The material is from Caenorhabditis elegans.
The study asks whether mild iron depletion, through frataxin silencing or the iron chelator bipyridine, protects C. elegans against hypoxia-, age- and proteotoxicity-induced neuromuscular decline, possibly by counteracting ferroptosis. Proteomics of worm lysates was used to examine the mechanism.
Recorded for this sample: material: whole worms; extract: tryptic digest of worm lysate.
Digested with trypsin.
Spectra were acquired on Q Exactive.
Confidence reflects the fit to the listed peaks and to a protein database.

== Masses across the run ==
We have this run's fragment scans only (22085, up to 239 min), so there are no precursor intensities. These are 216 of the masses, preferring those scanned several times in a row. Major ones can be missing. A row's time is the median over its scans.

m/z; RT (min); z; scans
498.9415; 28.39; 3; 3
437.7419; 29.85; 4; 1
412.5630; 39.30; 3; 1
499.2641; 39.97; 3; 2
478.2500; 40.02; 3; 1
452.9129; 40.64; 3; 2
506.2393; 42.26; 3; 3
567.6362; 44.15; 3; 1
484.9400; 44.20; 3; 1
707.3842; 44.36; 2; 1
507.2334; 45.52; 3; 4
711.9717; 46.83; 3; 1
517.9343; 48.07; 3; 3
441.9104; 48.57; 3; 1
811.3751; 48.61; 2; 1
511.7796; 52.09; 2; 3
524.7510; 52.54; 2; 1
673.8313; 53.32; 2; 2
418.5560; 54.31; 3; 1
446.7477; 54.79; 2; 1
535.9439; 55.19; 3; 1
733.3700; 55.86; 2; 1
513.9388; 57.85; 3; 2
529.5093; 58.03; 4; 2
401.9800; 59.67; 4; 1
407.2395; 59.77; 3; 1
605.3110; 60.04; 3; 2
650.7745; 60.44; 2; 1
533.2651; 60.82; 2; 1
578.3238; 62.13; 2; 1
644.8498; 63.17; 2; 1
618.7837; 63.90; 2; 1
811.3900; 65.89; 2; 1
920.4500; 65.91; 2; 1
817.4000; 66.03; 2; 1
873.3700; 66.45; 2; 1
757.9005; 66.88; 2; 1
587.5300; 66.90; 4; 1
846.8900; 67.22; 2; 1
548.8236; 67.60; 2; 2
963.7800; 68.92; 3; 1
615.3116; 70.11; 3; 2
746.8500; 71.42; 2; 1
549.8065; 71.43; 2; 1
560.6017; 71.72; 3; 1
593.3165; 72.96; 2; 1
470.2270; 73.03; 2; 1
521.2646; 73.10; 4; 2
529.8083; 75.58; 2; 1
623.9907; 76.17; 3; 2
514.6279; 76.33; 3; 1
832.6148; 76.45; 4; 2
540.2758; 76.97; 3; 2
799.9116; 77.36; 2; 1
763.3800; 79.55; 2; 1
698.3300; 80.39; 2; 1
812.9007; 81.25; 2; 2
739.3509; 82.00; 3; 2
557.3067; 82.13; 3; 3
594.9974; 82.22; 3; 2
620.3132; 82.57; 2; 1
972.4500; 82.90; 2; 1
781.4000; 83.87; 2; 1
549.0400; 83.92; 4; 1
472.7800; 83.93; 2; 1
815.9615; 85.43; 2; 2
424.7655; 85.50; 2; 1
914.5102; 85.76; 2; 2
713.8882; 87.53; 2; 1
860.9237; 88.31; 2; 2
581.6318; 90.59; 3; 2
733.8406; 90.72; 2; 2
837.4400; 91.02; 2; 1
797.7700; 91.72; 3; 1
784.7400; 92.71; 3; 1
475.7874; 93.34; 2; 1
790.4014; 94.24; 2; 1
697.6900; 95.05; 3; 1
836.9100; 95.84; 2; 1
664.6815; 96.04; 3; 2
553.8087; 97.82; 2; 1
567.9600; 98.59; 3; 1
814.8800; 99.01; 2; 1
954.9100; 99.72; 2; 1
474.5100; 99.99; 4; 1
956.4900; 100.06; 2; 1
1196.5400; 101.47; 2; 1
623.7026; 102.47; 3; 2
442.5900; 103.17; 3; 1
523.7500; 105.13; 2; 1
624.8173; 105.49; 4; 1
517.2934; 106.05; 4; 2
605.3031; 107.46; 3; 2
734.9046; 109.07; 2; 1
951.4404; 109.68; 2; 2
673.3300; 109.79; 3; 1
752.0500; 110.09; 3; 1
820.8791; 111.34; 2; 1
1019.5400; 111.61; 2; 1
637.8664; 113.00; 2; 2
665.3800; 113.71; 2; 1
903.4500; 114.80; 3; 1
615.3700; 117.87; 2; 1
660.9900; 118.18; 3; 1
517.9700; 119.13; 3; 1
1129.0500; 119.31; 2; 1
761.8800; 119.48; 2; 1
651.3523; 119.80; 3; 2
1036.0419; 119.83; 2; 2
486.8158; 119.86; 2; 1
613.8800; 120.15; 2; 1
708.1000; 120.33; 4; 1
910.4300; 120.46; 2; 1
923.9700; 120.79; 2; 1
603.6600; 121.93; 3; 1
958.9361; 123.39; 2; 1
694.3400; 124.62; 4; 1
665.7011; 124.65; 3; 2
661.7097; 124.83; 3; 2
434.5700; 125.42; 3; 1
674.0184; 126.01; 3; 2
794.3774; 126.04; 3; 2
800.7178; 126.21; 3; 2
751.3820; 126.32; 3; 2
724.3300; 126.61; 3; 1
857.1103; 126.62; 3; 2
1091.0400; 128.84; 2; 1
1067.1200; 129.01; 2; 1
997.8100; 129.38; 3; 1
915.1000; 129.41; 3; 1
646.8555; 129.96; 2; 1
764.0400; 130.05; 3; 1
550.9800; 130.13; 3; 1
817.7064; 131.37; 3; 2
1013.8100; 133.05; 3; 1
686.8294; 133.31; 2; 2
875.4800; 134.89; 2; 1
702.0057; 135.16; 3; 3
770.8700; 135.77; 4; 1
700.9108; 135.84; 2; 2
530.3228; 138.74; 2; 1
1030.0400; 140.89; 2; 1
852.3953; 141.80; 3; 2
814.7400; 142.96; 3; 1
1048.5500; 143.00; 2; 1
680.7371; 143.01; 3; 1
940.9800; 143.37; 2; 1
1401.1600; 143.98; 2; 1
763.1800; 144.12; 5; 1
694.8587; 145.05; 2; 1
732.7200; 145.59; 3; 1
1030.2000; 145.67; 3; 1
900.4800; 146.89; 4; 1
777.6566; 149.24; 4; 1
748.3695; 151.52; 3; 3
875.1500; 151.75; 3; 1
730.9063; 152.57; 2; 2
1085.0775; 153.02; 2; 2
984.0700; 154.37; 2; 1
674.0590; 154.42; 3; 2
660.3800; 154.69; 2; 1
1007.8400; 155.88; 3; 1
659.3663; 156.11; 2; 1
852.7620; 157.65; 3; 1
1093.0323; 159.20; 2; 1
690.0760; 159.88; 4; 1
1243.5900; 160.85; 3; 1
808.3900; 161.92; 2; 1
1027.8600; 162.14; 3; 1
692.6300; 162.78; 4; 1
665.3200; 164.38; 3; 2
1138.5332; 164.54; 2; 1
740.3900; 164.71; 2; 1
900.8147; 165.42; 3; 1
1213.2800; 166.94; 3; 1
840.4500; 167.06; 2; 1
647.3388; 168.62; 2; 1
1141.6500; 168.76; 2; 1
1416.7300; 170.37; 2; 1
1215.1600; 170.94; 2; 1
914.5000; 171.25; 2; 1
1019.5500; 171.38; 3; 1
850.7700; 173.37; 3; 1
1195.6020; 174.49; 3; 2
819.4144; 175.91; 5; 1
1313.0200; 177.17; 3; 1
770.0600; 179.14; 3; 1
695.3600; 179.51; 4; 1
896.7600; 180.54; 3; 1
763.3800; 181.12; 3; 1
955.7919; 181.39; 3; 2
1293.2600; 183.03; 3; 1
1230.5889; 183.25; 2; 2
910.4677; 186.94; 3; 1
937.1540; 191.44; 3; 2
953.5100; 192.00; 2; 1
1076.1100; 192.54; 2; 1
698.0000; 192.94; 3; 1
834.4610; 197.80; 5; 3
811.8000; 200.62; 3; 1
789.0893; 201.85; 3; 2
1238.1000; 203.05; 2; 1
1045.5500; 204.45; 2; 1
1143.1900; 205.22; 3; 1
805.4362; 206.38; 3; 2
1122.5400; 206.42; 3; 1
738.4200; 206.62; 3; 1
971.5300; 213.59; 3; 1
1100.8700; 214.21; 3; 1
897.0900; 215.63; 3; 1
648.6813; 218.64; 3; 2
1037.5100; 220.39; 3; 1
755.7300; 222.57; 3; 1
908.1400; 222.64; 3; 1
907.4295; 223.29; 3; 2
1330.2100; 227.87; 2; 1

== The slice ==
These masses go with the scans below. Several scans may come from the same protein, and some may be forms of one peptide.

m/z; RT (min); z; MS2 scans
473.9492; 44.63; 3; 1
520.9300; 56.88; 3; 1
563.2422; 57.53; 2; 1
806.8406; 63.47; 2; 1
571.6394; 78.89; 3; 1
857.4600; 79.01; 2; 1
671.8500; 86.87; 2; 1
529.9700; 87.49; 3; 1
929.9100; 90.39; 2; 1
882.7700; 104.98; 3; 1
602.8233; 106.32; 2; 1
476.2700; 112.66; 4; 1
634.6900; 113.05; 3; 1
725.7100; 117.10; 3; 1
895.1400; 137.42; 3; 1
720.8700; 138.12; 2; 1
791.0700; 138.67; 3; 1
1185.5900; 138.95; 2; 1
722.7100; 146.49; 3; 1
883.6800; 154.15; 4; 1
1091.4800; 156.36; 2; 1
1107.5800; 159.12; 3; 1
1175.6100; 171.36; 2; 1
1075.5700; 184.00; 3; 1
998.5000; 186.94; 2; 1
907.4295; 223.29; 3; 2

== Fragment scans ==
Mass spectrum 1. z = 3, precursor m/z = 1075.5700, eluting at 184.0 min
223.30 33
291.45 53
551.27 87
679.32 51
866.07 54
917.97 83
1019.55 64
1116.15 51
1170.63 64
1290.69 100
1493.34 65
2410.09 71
Matches:
#1 AVGESVAKPLQYYSNNLVASLNLIQMC(+57.02)LK at M+1, probability 60%
#2 something unlisted, probability 40%
Protein: UDP-glucose 4-epimerase (gale-1, Q564Q1), if the peptide is right
Annotated peaks: y4 (551.27), y5 (679.32), b17^2 (917.97), y11 (1290.69)

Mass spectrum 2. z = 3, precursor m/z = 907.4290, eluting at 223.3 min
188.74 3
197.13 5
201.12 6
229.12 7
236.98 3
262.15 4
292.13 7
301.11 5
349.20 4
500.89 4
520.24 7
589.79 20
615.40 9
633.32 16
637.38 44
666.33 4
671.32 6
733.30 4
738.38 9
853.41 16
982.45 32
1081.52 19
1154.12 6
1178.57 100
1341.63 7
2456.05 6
Matches:
#1 DLYQLVEAFANDYPVEDYAELSR, probability 90%
Protein: Protein phosphatase fem-2 (fem-2, P49594)
Annotated peaks: internal PV (197.13), a2 (201.12), b2 (229.12), y2 (262.15), internal YQ (292.13), internal AND (301.11), b4 (520.24), y10^2 (589.79), b5 (633.32), y11^2 (671.32), y6 (738.38), y7 (853.41), y8 (982.45), y9 (1081.52), y10 (1178.57), y11 (1341.63)

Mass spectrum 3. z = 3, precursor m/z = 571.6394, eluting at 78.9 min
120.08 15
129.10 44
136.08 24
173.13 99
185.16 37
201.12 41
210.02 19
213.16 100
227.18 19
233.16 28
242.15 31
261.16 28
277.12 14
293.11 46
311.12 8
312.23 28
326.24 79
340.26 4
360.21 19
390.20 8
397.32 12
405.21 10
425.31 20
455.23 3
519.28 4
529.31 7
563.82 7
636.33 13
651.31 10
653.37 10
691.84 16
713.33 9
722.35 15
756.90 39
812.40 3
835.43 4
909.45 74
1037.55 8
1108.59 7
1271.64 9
Matches:
#1 TVLQYAKPVTSC(+57.02)FAK, probability 99%
Protein: DUF19 domain-containing protein (CELE_Y57G11B.5, O18224)
Annotated peaks: imm. F (120.08), y1-H2O (129.10), imm. Y (136.08), a2 (173.13), b2 (201.12), internal LQY (405.21), y8^2 (455.23), y9^2 (519.28), y11^2 (636.33), y12-NH3^2 (691.84), y6 (713.33), y13^2 (756.90), y7 (812.40), y8 (909.45), y9 (1037.55), y10 (1108.59), y11 (1271.64)

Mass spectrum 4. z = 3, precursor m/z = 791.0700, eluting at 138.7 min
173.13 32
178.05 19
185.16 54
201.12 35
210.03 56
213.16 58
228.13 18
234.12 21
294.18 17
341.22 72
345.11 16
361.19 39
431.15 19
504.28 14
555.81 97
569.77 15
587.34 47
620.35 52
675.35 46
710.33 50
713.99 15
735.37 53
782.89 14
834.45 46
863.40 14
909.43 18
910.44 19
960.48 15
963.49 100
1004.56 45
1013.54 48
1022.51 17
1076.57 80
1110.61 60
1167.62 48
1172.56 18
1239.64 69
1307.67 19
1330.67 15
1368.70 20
Matches:
#1 NFVFSSSATVYGPPSELPITEK at M+1, probability 90%
Protein: UDP-glucose 4-epimerase (gale-1, Q564Q1)
Annotated peaks: a2 (234.12), b3 (361.19), y10^2 (555.81), y5 (587.34), y9 (1013.54), b10-H2O (1022.51), y10 (1110.61), y11 (1167.62), y12 (1330.67)

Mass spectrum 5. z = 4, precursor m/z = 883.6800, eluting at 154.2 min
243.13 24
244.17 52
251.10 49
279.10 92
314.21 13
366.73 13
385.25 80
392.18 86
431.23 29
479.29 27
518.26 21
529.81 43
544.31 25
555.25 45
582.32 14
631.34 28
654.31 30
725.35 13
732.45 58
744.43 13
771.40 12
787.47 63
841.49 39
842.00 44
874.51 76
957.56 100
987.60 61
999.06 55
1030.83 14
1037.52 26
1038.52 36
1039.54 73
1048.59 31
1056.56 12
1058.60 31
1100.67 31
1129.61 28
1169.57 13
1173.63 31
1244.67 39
Matches:
#1 SLLEEAFADEMEKTSYDVEVADTPQPHIPIR at M+1, probability 60%
#2 something unlisted, probability 40%
Protein: Protein phosphatase fem-2 (fem-2, P49594), if the peptide is right
Annotated peaks: b3 (314.21), y6^2 (366.73), y3 (385.25), y8^2 (479.29), y9^2 (529.81), y6 (732.45), y8 (957.56), y9 (1058.60), y10 (1173.63), y11 (1244.67)

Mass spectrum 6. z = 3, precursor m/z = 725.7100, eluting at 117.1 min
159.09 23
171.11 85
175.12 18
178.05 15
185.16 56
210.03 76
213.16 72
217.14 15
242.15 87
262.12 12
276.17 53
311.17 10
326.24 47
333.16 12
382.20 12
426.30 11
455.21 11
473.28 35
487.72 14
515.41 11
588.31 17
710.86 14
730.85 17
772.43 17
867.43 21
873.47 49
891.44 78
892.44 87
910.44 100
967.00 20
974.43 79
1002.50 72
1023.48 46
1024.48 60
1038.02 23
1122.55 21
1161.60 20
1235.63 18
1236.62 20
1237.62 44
Matches: unknown

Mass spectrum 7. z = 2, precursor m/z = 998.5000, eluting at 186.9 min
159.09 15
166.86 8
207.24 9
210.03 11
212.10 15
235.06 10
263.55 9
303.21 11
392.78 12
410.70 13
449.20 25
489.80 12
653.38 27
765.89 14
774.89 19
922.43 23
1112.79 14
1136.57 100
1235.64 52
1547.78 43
Matches:
#1 YGLDPNTVTLDFADIWR, probability 90%
Protein: Probable phytanoyl-CoA dioxygenase (ZK550.6, O62515)
Annotated peaks: imm. W (159.09), internal PN (212.10), b4 (449.20), y7 (922.43), y9 (1136.57), y10 (1235.64), y13 (1547.78)

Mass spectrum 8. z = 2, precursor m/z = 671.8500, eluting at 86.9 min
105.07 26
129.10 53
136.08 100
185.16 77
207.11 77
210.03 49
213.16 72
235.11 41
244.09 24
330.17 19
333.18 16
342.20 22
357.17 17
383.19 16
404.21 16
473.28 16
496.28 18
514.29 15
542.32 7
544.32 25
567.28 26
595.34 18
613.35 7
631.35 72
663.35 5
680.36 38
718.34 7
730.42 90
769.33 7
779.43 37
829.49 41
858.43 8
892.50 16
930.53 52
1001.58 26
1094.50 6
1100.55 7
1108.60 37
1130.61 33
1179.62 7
Matches:
#1 YASELVIYAGEK, probability 99%
Protein: DUF19 domain-containing protein (CELE_Y57G11B.5, O18224)
Annotated peaks: y1-H2O (129.10), imm. Y (136.08), a2 (207.11), b2 (235.11), internal SEL (330.17), y3 (333.18), y4 (404.21), y5 (567.28), b6 (663.35), y6 (680.36), y7 (779.43), y8 (892.50), y10 (1108.60), y11 (1179.62)
Another precursor seems to contribute: VLEATVVSAGAGLR, 2+, precursor 671.89. Ions: b2 (213.16), b3 (342.20), y5 (473.28), b5 (514.29), y6 (544.32), b6 (613.35), y7 (631.35), y8 (730.42), y10 (930.53), y11 (1001.58), y12 (1130.61)

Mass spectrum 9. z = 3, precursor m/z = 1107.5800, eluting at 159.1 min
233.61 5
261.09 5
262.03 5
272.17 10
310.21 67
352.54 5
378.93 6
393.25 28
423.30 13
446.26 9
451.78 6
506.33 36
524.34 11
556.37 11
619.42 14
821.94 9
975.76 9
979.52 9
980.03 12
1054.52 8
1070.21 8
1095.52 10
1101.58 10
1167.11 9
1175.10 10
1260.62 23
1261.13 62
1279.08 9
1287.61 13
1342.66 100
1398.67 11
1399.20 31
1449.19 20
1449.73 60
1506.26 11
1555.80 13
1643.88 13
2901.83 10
Matches:
#1 LPVLTIYGDQ(+0.98)FDTVDGTGVRDYIHVVDLAK, probability 65%
#2 something unlisted, probability 35%
Protein: UDP-glucose 4-epimerase (gale-1, Q564Q1), if the peptide is right
Annotated peaks: b3 (310.21), b4 (423.30), y4 (446.26), b5-H2O (506.33), b5 (524.34), b6-H2O (619.42), y15^2 (821.94), y18^2 (979.52), y18^2 M+1 (980.03), b10 (1101.58), y21^2 (1175.10), y23^2 (1261.13), y24^2 (1342.66), y25^2 (1399.20), y26^2 (1449.73), y27^2 (1506.26), y28^2 (1555.80)

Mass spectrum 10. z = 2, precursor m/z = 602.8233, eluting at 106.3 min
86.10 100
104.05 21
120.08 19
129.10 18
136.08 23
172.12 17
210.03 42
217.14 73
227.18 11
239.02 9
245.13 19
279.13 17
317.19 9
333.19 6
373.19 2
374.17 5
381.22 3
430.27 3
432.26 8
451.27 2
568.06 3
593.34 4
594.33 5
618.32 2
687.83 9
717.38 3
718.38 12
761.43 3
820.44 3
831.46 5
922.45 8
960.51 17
Matches:
#1 MIELSAQVWK, probability 99%
Protein: Hydroxymethylglutaryl-CoA synthase (hmgs-1, P54871)
Annotated peaks: imm. L/I (86.10), imm. M (104.05), y1-H2O (129.10), a2 (217.14), b2 (245.13), y2 (333.19), b3 (374.17), y3 (432.26), y6 (718.38), y8 (960.51)

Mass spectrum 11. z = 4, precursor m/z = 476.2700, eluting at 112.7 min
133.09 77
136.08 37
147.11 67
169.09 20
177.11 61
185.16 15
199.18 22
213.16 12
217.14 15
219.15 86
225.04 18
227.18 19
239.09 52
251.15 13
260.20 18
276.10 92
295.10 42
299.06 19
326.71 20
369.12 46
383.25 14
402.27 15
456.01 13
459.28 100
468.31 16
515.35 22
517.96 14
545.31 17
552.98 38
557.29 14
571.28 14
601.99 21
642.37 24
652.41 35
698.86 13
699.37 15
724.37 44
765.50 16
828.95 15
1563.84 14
Matches:
#1 VFSENKFDGIIHLAALK, probability 90%
Protein: UDP-glucose 4-epimerase (gale-1, Q564Q1)
Annotated peaks: y1 (147.11), a2 (219.15), y2 (260.20), y6^2 (326.71), y7^2 (383.25), y4 (402.27), y9^2 (468.31), y5 (515.35), y6 (652.41), y7 (765.50)

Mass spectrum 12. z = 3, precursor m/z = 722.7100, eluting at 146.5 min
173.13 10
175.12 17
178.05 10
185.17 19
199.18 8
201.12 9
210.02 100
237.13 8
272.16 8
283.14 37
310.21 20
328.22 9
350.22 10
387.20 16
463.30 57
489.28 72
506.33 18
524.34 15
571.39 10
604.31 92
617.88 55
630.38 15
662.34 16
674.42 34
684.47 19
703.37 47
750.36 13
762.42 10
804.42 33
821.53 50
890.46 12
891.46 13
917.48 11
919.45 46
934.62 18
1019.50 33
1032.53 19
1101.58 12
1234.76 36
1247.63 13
Matches:
#1 LPVLTIYGDQFDTVDGTGVR, probability 90%
Protein: UDP-glucose 4-epimerase (gale-1, Q564Q1)
Annotated peaks: y1 (175.12), b3 (310.21), internal LTI (328.22), y5 (489.28), b5-H2O (506.33), b5 (524.34), y6 (604.31), y7 (703.37), y8 (804.42), y9 (919.45)

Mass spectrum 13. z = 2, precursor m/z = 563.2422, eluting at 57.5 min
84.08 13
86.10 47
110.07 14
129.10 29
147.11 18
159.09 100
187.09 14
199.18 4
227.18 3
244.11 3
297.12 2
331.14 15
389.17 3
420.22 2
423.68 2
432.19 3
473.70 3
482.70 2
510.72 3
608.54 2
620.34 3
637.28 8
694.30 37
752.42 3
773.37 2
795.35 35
Matches:
#1 SGWTGGC(+57.02)SWK, probability 99%
Protein: MD-2-related lipid-recognition domain-containing protein (C17F4.7, Q9BKP8)
Annotated peaks: imm. K-NH3 (84.08), y1-H2O (129.10), y1 (147.11), imm. W (159.09), internal GW (244.11), b3 (331.14), y7-H2O^2 (389.17), y3 (420.22), b4 (432.19), y8-NH3^2 (482.70), y9-H2O^2 (510.72), y5 (637.28), y6 (694.30), y7 (795.35)

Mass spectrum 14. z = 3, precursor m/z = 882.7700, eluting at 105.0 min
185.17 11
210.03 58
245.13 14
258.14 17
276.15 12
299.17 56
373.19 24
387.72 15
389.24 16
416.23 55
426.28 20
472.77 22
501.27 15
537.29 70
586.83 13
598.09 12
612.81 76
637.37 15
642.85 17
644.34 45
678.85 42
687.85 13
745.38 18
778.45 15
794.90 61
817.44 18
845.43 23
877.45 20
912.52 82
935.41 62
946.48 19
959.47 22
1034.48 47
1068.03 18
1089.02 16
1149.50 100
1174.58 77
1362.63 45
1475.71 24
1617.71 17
Matches:
#1 VAQLTGKDVPFQNVDVC(+57.02)DEAALEK, probability 90%
Protein: UDP-glucose 4-epimerase (gale-1, Q564Q1)
Annotated peaks: internal PF (245.13), y2-H2O (258.14), y2 (276.15), b3 (299.17), internal PFQ (373.19), y3 (389.24), b12^2 (642.85), b9 (912.52), y8 (935.41), y9 (1034.48), y10 (1149.50), y21^2 (1174.58), y12 (1362.63)

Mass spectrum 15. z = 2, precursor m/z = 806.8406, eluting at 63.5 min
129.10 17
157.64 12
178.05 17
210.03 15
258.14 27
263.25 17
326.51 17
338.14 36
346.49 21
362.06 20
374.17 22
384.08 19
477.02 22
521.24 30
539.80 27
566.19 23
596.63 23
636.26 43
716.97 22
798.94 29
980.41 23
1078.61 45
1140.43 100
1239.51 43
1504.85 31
Matches:
#1 GGSTAVC(+57.02)C(+57.02)AIDMDQK, probability 90%
Protein: Protein phosphatase fem-2 (fem-2, P49594)
Annotated peaks: y1-H2O (129.10), y2-NH3 (258.14), b5 (374.17), y4 (521.24), y5 (636.26), y8 (980.41), y9 (1140.43), y10 (1239.51)

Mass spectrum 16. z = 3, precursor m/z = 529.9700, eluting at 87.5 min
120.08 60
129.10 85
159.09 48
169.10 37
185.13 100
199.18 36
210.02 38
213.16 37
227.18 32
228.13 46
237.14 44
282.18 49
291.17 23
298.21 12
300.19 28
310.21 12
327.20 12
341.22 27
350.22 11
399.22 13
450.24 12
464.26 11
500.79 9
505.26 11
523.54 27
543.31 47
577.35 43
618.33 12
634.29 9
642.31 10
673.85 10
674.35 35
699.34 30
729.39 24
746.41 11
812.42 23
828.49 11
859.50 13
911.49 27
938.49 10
Matches:
#1 KLFNDKIWPAIDK, probability 90%
Protein: Protein phosphatase fem-2 (fem-2, P49594)
Annotated peaks: imm. F (120.08), y1-H2O (129.10), imm. W (159.09), y5 (543.31), y11^2 (673.85), y6 (729.39), b6 (746.41), b7 (859.50)

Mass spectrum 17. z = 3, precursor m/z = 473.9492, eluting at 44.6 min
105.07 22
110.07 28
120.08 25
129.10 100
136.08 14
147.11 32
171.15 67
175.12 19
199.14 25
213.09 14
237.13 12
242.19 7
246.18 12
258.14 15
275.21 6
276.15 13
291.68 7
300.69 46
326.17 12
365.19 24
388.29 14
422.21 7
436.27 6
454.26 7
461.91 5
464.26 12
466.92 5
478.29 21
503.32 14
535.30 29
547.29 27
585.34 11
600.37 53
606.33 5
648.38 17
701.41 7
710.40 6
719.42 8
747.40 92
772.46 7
Matches:
#1 LNHVAIATPDLKK, probability 99%
Protein: Methylmalonyl-CoA epimerase, mitochondrial (mce-1, G5EEG4)
Annotated peaks: imm. H (110.07), y1-H2O (129.10), y1 (147.11), y2 (275.21), y5-H2O^2 (291.68), y5^2 (300.69), internal PDL (326.17), b3 (365.19), y3 (388.29), internal NHVA (422.21), a4 (436.27), internal PDLK (454.26), b4 (464.26), y4 (503.32), b5 (535.30), y5 (600.37), b6 (648.38), y6 (701.41), b7 (719.42), y7 (772.46)

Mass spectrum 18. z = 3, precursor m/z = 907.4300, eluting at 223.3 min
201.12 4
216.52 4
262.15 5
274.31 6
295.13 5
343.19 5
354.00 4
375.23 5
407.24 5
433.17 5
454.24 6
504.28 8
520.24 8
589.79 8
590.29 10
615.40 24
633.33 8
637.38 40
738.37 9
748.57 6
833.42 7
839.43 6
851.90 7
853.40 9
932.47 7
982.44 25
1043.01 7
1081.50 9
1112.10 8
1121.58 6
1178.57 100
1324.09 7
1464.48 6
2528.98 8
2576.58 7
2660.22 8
Same precursor as scan 2 and at about the same time. Shared peaks include scan 2's b5, y2, y6, y7, y8, y9, y10 and y10^2.
Matches:
#1 DLYQLVEAFANDYPVEDYAELSR, probability 99%
Protein: Protein phosphatase fem-2 (fem-2, P49594)
Annotated peaks: a2 (201.12), y2 (262.15), y3 (375.23), y4 (504.28), b4 (520.24), y10^2 (589.79), y10^2 M+1 (590.29), b5 (633.33), y6 (738.37), y7 (853.40), b8 (932.47), y8 (982.44), y9 (1081.50), y10 (1178.57)

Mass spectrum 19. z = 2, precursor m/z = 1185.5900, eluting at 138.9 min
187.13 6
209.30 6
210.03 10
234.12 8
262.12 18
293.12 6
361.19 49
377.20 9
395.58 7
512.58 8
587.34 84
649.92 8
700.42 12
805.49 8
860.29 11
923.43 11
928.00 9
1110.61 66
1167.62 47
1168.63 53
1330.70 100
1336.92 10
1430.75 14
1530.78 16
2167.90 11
Matches:
#1 NFVFSSSATVYGPPSELPITEK, probability 90%
Protein: UDP-glucose 4-epimerase (gale-1, Q564Q1)
Annotated peaks: a2 (234.12), b2 (262.12), b3 (361.19), y3 (377.20), y5 (587.34), y6 (700.42), b9-H2O (923.43), y10 (1110.61), y11 (1167.62), y11 M+1 (1168.63), y12 (1330.70), y14 (1530.78)

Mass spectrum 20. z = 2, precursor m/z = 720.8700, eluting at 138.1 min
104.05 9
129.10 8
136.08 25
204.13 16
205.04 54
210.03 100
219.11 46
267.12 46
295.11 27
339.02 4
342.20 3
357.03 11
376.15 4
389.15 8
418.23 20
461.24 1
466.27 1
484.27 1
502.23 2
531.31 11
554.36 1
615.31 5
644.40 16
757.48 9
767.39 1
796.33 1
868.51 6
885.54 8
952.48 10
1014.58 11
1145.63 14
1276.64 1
Matches:
#1 YMMEQILIDVGK at M+1, probability 99%
Protein: UDP-glucose 4-epimerase (gale-1, Q564Q1)
Annotated peaks: imm. M (104.05), y1-H2O (129.10), imm. Y (136.08), y2 (204.13), a2 (267.12), b2 (295.11), internal LID (342.20), internal MEQ (389.15), y4 (418.23), internal EQIL (484.27), internal MEQI (502.23), y5 (531.31), y6 (644.40), y7 (757.48), b6 (796.33), y8-NH3 (868.51), y8 (885.54), y9 (1014.58), y10 (1145.63)

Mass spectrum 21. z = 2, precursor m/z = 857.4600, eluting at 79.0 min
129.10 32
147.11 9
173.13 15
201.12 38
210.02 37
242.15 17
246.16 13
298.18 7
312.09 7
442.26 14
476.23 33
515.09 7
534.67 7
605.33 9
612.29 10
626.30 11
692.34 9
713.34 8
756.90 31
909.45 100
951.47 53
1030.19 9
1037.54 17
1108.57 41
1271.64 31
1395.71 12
Matches:
#1 TVLQYAKPVTSC(+57.02)FAK at M+1, probability 99%
Protein: DUF19 domain-containing protein (CELE_Y57G11B.5, O18224)
Annotated peaks: y1-H2O (129.10), y1 (147.11), a2 (173.13), b2 (201.12), internal LQ (242.15), internal PVT (298.18), b4 (442.26), b5 (605.33), y5 (612.29), y13^2 (756.90), y8 (909.45), y9 (1037.54), y10 (1108.57), y11 (1271.64)

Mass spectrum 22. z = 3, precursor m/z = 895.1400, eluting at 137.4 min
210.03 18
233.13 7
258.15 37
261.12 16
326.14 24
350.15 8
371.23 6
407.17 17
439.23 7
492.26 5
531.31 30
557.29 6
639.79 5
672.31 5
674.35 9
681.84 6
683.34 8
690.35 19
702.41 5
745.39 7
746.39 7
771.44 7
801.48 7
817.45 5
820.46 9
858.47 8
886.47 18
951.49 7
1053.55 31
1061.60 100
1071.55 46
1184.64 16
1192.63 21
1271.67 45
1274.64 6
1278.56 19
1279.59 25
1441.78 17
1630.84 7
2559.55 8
Matches:
#1 SGLIGEDPKGVPNNLMPYVSQVAIGK, probability 90%
Protein: UDP-glucose 4-epimerase (gale-1, Q564Q1)
Annotated peaks: internal PY-CO (233.13), b3 (258.15), internal PY (261.12), internal PNN (326.14), b4 (371.23), internal PNNL (439.23), y10^2 (531.31), b6 (557.29), b7 (672.31), internal PYVSQV (674.35), y7 (702.41), b15^2 (746.39), y8 (801.48), b11 (1053.55), y10 (1061.60), y11 (1192.63), y15 (1630.84)

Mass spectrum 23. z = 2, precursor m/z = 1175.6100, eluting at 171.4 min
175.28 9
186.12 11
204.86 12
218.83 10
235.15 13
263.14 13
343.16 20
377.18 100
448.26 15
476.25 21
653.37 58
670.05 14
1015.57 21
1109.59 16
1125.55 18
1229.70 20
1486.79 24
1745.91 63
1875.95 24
Matches:
#1 YVNVEGTTQETLAEEIIEIAK, probability 90%
Protein: Probable phytanoyl-CoA dioxygenase (ZK550.6, O62515)
Annotated peaks: a2 (235.15), b2 (263.14), internal NVE (343.16), b3 (377.18), a4 (448.26), b4 (476.25), y9 (1015.57), y11 (1229.70), y13 (1486.79), y16 (1745.91)

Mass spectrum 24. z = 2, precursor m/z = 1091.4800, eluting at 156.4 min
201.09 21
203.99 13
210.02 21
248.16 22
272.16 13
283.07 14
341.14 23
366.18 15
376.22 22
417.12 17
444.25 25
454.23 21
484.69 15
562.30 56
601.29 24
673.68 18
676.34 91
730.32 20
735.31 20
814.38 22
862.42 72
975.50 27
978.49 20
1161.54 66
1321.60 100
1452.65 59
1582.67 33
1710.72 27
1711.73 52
Matches:
#1 AETGLEEMC(+57.02)ADLWNWQTK, probability 99%
Protein: UDP-glucose 4-epimerase (gale-1, Q564Q1)
Annotated peaks: b2 (201.09), y2 (248.16), internal TGL (272.16), b4-H2O (341.14), y3 (376.22), b5-H2O (454.23), y4 (562.30), b6 (601.29), y5 (676.34), b7 (730.32), y6 (862.42), y7 (975.50), y10 (1321.60), y11 (1452.65), y13 (1710.72), y13 M+1 (1711.73)

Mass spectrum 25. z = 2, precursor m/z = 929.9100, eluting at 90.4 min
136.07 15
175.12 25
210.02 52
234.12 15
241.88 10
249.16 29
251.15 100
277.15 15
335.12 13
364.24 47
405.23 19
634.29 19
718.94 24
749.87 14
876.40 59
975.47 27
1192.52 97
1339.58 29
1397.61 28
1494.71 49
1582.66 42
Matches:
#1 IYGEGFGC(+57.02)VNQNDMVR, probability 99%
Protein: DUF19 domain-containing protein (CELE_Y57G11B.5, O18224)
Annotated peaks: imm. Y (136.07), y1 (175.12), a2 (249.16), b2 (277.15), y3 (405.23), y5 (634.29), y7 (876.40), y8 (975.47), y10 (1192.52), b12 (1339.58), y14 (1582.66)

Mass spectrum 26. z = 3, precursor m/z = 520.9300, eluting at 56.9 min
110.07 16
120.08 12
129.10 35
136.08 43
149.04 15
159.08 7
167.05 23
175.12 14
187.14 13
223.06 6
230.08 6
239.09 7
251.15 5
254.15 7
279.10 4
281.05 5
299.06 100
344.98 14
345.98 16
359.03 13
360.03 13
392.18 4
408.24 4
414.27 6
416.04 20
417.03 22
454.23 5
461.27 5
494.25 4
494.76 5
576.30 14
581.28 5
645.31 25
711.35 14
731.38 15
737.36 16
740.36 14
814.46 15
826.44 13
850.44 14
Matches:
#1 TGLGASSHLETGGFAR, probability 90%
Protein: Glucose-methanol-choline oxidoreductase N-terminal domain-containing protein (chdh-1, Q18429)
Annotated peaks: imm. H (110.07), imm. F (120.08), b2 (159.08), y1 (175.12), b3-H2O (254.15), y9^2 (494.25), y11^2 (581.28), y13^2 (645.31), b8 (711.35), y7 (737.36), y8 (850.44)

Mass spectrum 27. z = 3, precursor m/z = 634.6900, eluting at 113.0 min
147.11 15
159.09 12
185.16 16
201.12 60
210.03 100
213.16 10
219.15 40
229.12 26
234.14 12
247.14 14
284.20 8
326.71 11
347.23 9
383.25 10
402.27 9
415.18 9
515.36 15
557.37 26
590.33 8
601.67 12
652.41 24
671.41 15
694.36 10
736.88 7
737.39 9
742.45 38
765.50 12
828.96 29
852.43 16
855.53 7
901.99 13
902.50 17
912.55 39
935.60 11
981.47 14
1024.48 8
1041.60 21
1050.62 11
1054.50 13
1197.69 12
Same neutral mass as scan 11, at another charge and at about the same time. The peaks in common include that scan's y1, y4, y5, y6, y6^2, y7 and y7^2.
Matches:
#1 VFSENKFDGIIHLAALK, probability 99%
Protein: UDP-glucose 4-epimerase (gale-1, Q564Q1)
Annotated peaks: y1 (147.11), a2 (219.15), b2 (247.14), internal GII (284.20), y6^2 (326.71), y7^2 (383.25), y4 (402.27), y5 (515.36), y16^3 (601.67), y6 (652.41), b12^2 (694.36), y7 (765.50), b7 (852.43), y16^2 (901.99), y9 (935.60), b9 (1024.48), y10 (1050.62), y11 (1197.69)

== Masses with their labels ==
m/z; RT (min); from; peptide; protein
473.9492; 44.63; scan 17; LNHVAIATPDLKK; mce-1
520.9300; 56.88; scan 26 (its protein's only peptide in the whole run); TGLGASSHLETGGFAR; chdh-1 (rests on one peptide)
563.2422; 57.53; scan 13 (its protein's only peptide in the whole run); SGWTGGC(+57.02)SWK; C17F4.7 (rests on one peptide)
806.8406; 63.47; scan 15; GGSTAVC(+57.02)C(+57.02)AIDMDQK; fem-2
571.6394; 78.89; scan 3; TVLQYAKPVTSC(+57.02)FAK; DUF19 domain-containing protein (O18224)
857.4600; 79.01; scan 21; TVLQYAKPVTSC(+57.02)FAK at M+1; DUF19 domain-containing protein (O18224)
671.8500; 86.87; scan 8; YASELVIYAGEK; DUF19 domain-containing protein (O18224)
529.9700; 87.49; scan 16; KLFNDKIWPAIDK; fem-2
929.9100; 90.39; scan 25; IYGEGFGC(+57.02)VNQNDMVR; DUF19 domain-containing protein (O18224)
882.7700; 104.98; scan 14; VAQLTGKDVPFQNVDVC(+57.02)DEAALEK; gale-1
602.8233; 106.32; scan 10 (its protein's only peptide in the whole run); MIELSAQVWK; hmgs-1 (rests on one peptide)
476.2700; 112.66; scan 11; VFSENKFDGIIHLAALK; gale-1
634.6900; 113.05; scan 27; VFSENKFDGIIHLAALK; gale-1
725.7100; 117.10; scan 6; unknown; -
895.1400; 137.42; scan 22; SGLIGEDPKGVPNNLMPYVSQVAIGK; gale-1
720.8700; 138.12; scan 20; YMMEQILIDVGK at M+1; gale-1
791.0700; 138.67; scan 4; NFVFSSSATVYGPPSELPITEK at M+1; gale-1
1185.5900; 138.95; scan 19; NFVFSSSATVYGPPSELPITEK; gale-1
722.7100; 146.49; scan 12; LPVLTIYGDQFDTVDGTGVR; gale-1
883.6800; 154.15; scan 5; SLLEEAFADEMEKTSYDVEVADTPQPHIPIR at M+1 (uncertain); fem-2, if the peptide is right
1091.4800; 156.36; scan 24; AETGLEEMC(+57.02)ADLWNWQTK; gale-1
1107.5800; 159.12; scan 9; LPVLTIYGDQ(+0.98)FDTVDGTGVRDYIHVVDLAK (uncertain); gale-1, if the peptide is right
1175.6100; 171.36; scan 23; YVNVEGTTQETLAEEIIEIAK; ZK550.6
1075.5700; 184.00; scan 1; AVGESVAKPLQYYSNNLVASLNLIQMC(+57.02)LK at M+1 (uncertain); gale-1, if the peptide is right
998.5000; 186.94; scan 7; YGLDPNTVTLDFADIWR; ZK550.6
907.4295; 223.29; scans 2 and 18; DLYQLVEAFANDYPVEDYAELSR; fem-2

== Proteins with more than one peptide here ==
- Scans 2, 15, 16 and 18: 3 peptides of Protein phosphatase fem-2 (fem-2, P49594). These scans cover residues 130-142, 260-274 and 380-402 of its 449 residues. Scan 5 may belong here too.
- Scans 3, 8, 21 and 25: 3 peptides of DUF19 domain-containing protein (CELE_Y57G11B.5, O18224). These scans cover residues 104-131 and 153-167 of its 225 residues.
- Scans 4, 11, 12, 14, 19, 20, 22, 24 and 27: 7 peptides of UDP-glucose 4-epimerase (gale-1, Q564Q1). These scans cover residues 52-92, 126-147, 163-174, 195-240 and 325-342 of its 349 residues. Scans 1 and 9 may belong here too.
- Scans 7 and 23: 2 peptides of Probable phytanoyl-CoA dioxygenase (ZK550.6, O62515). These scans cover residues 257-277 and 283-299 of its 312 residues.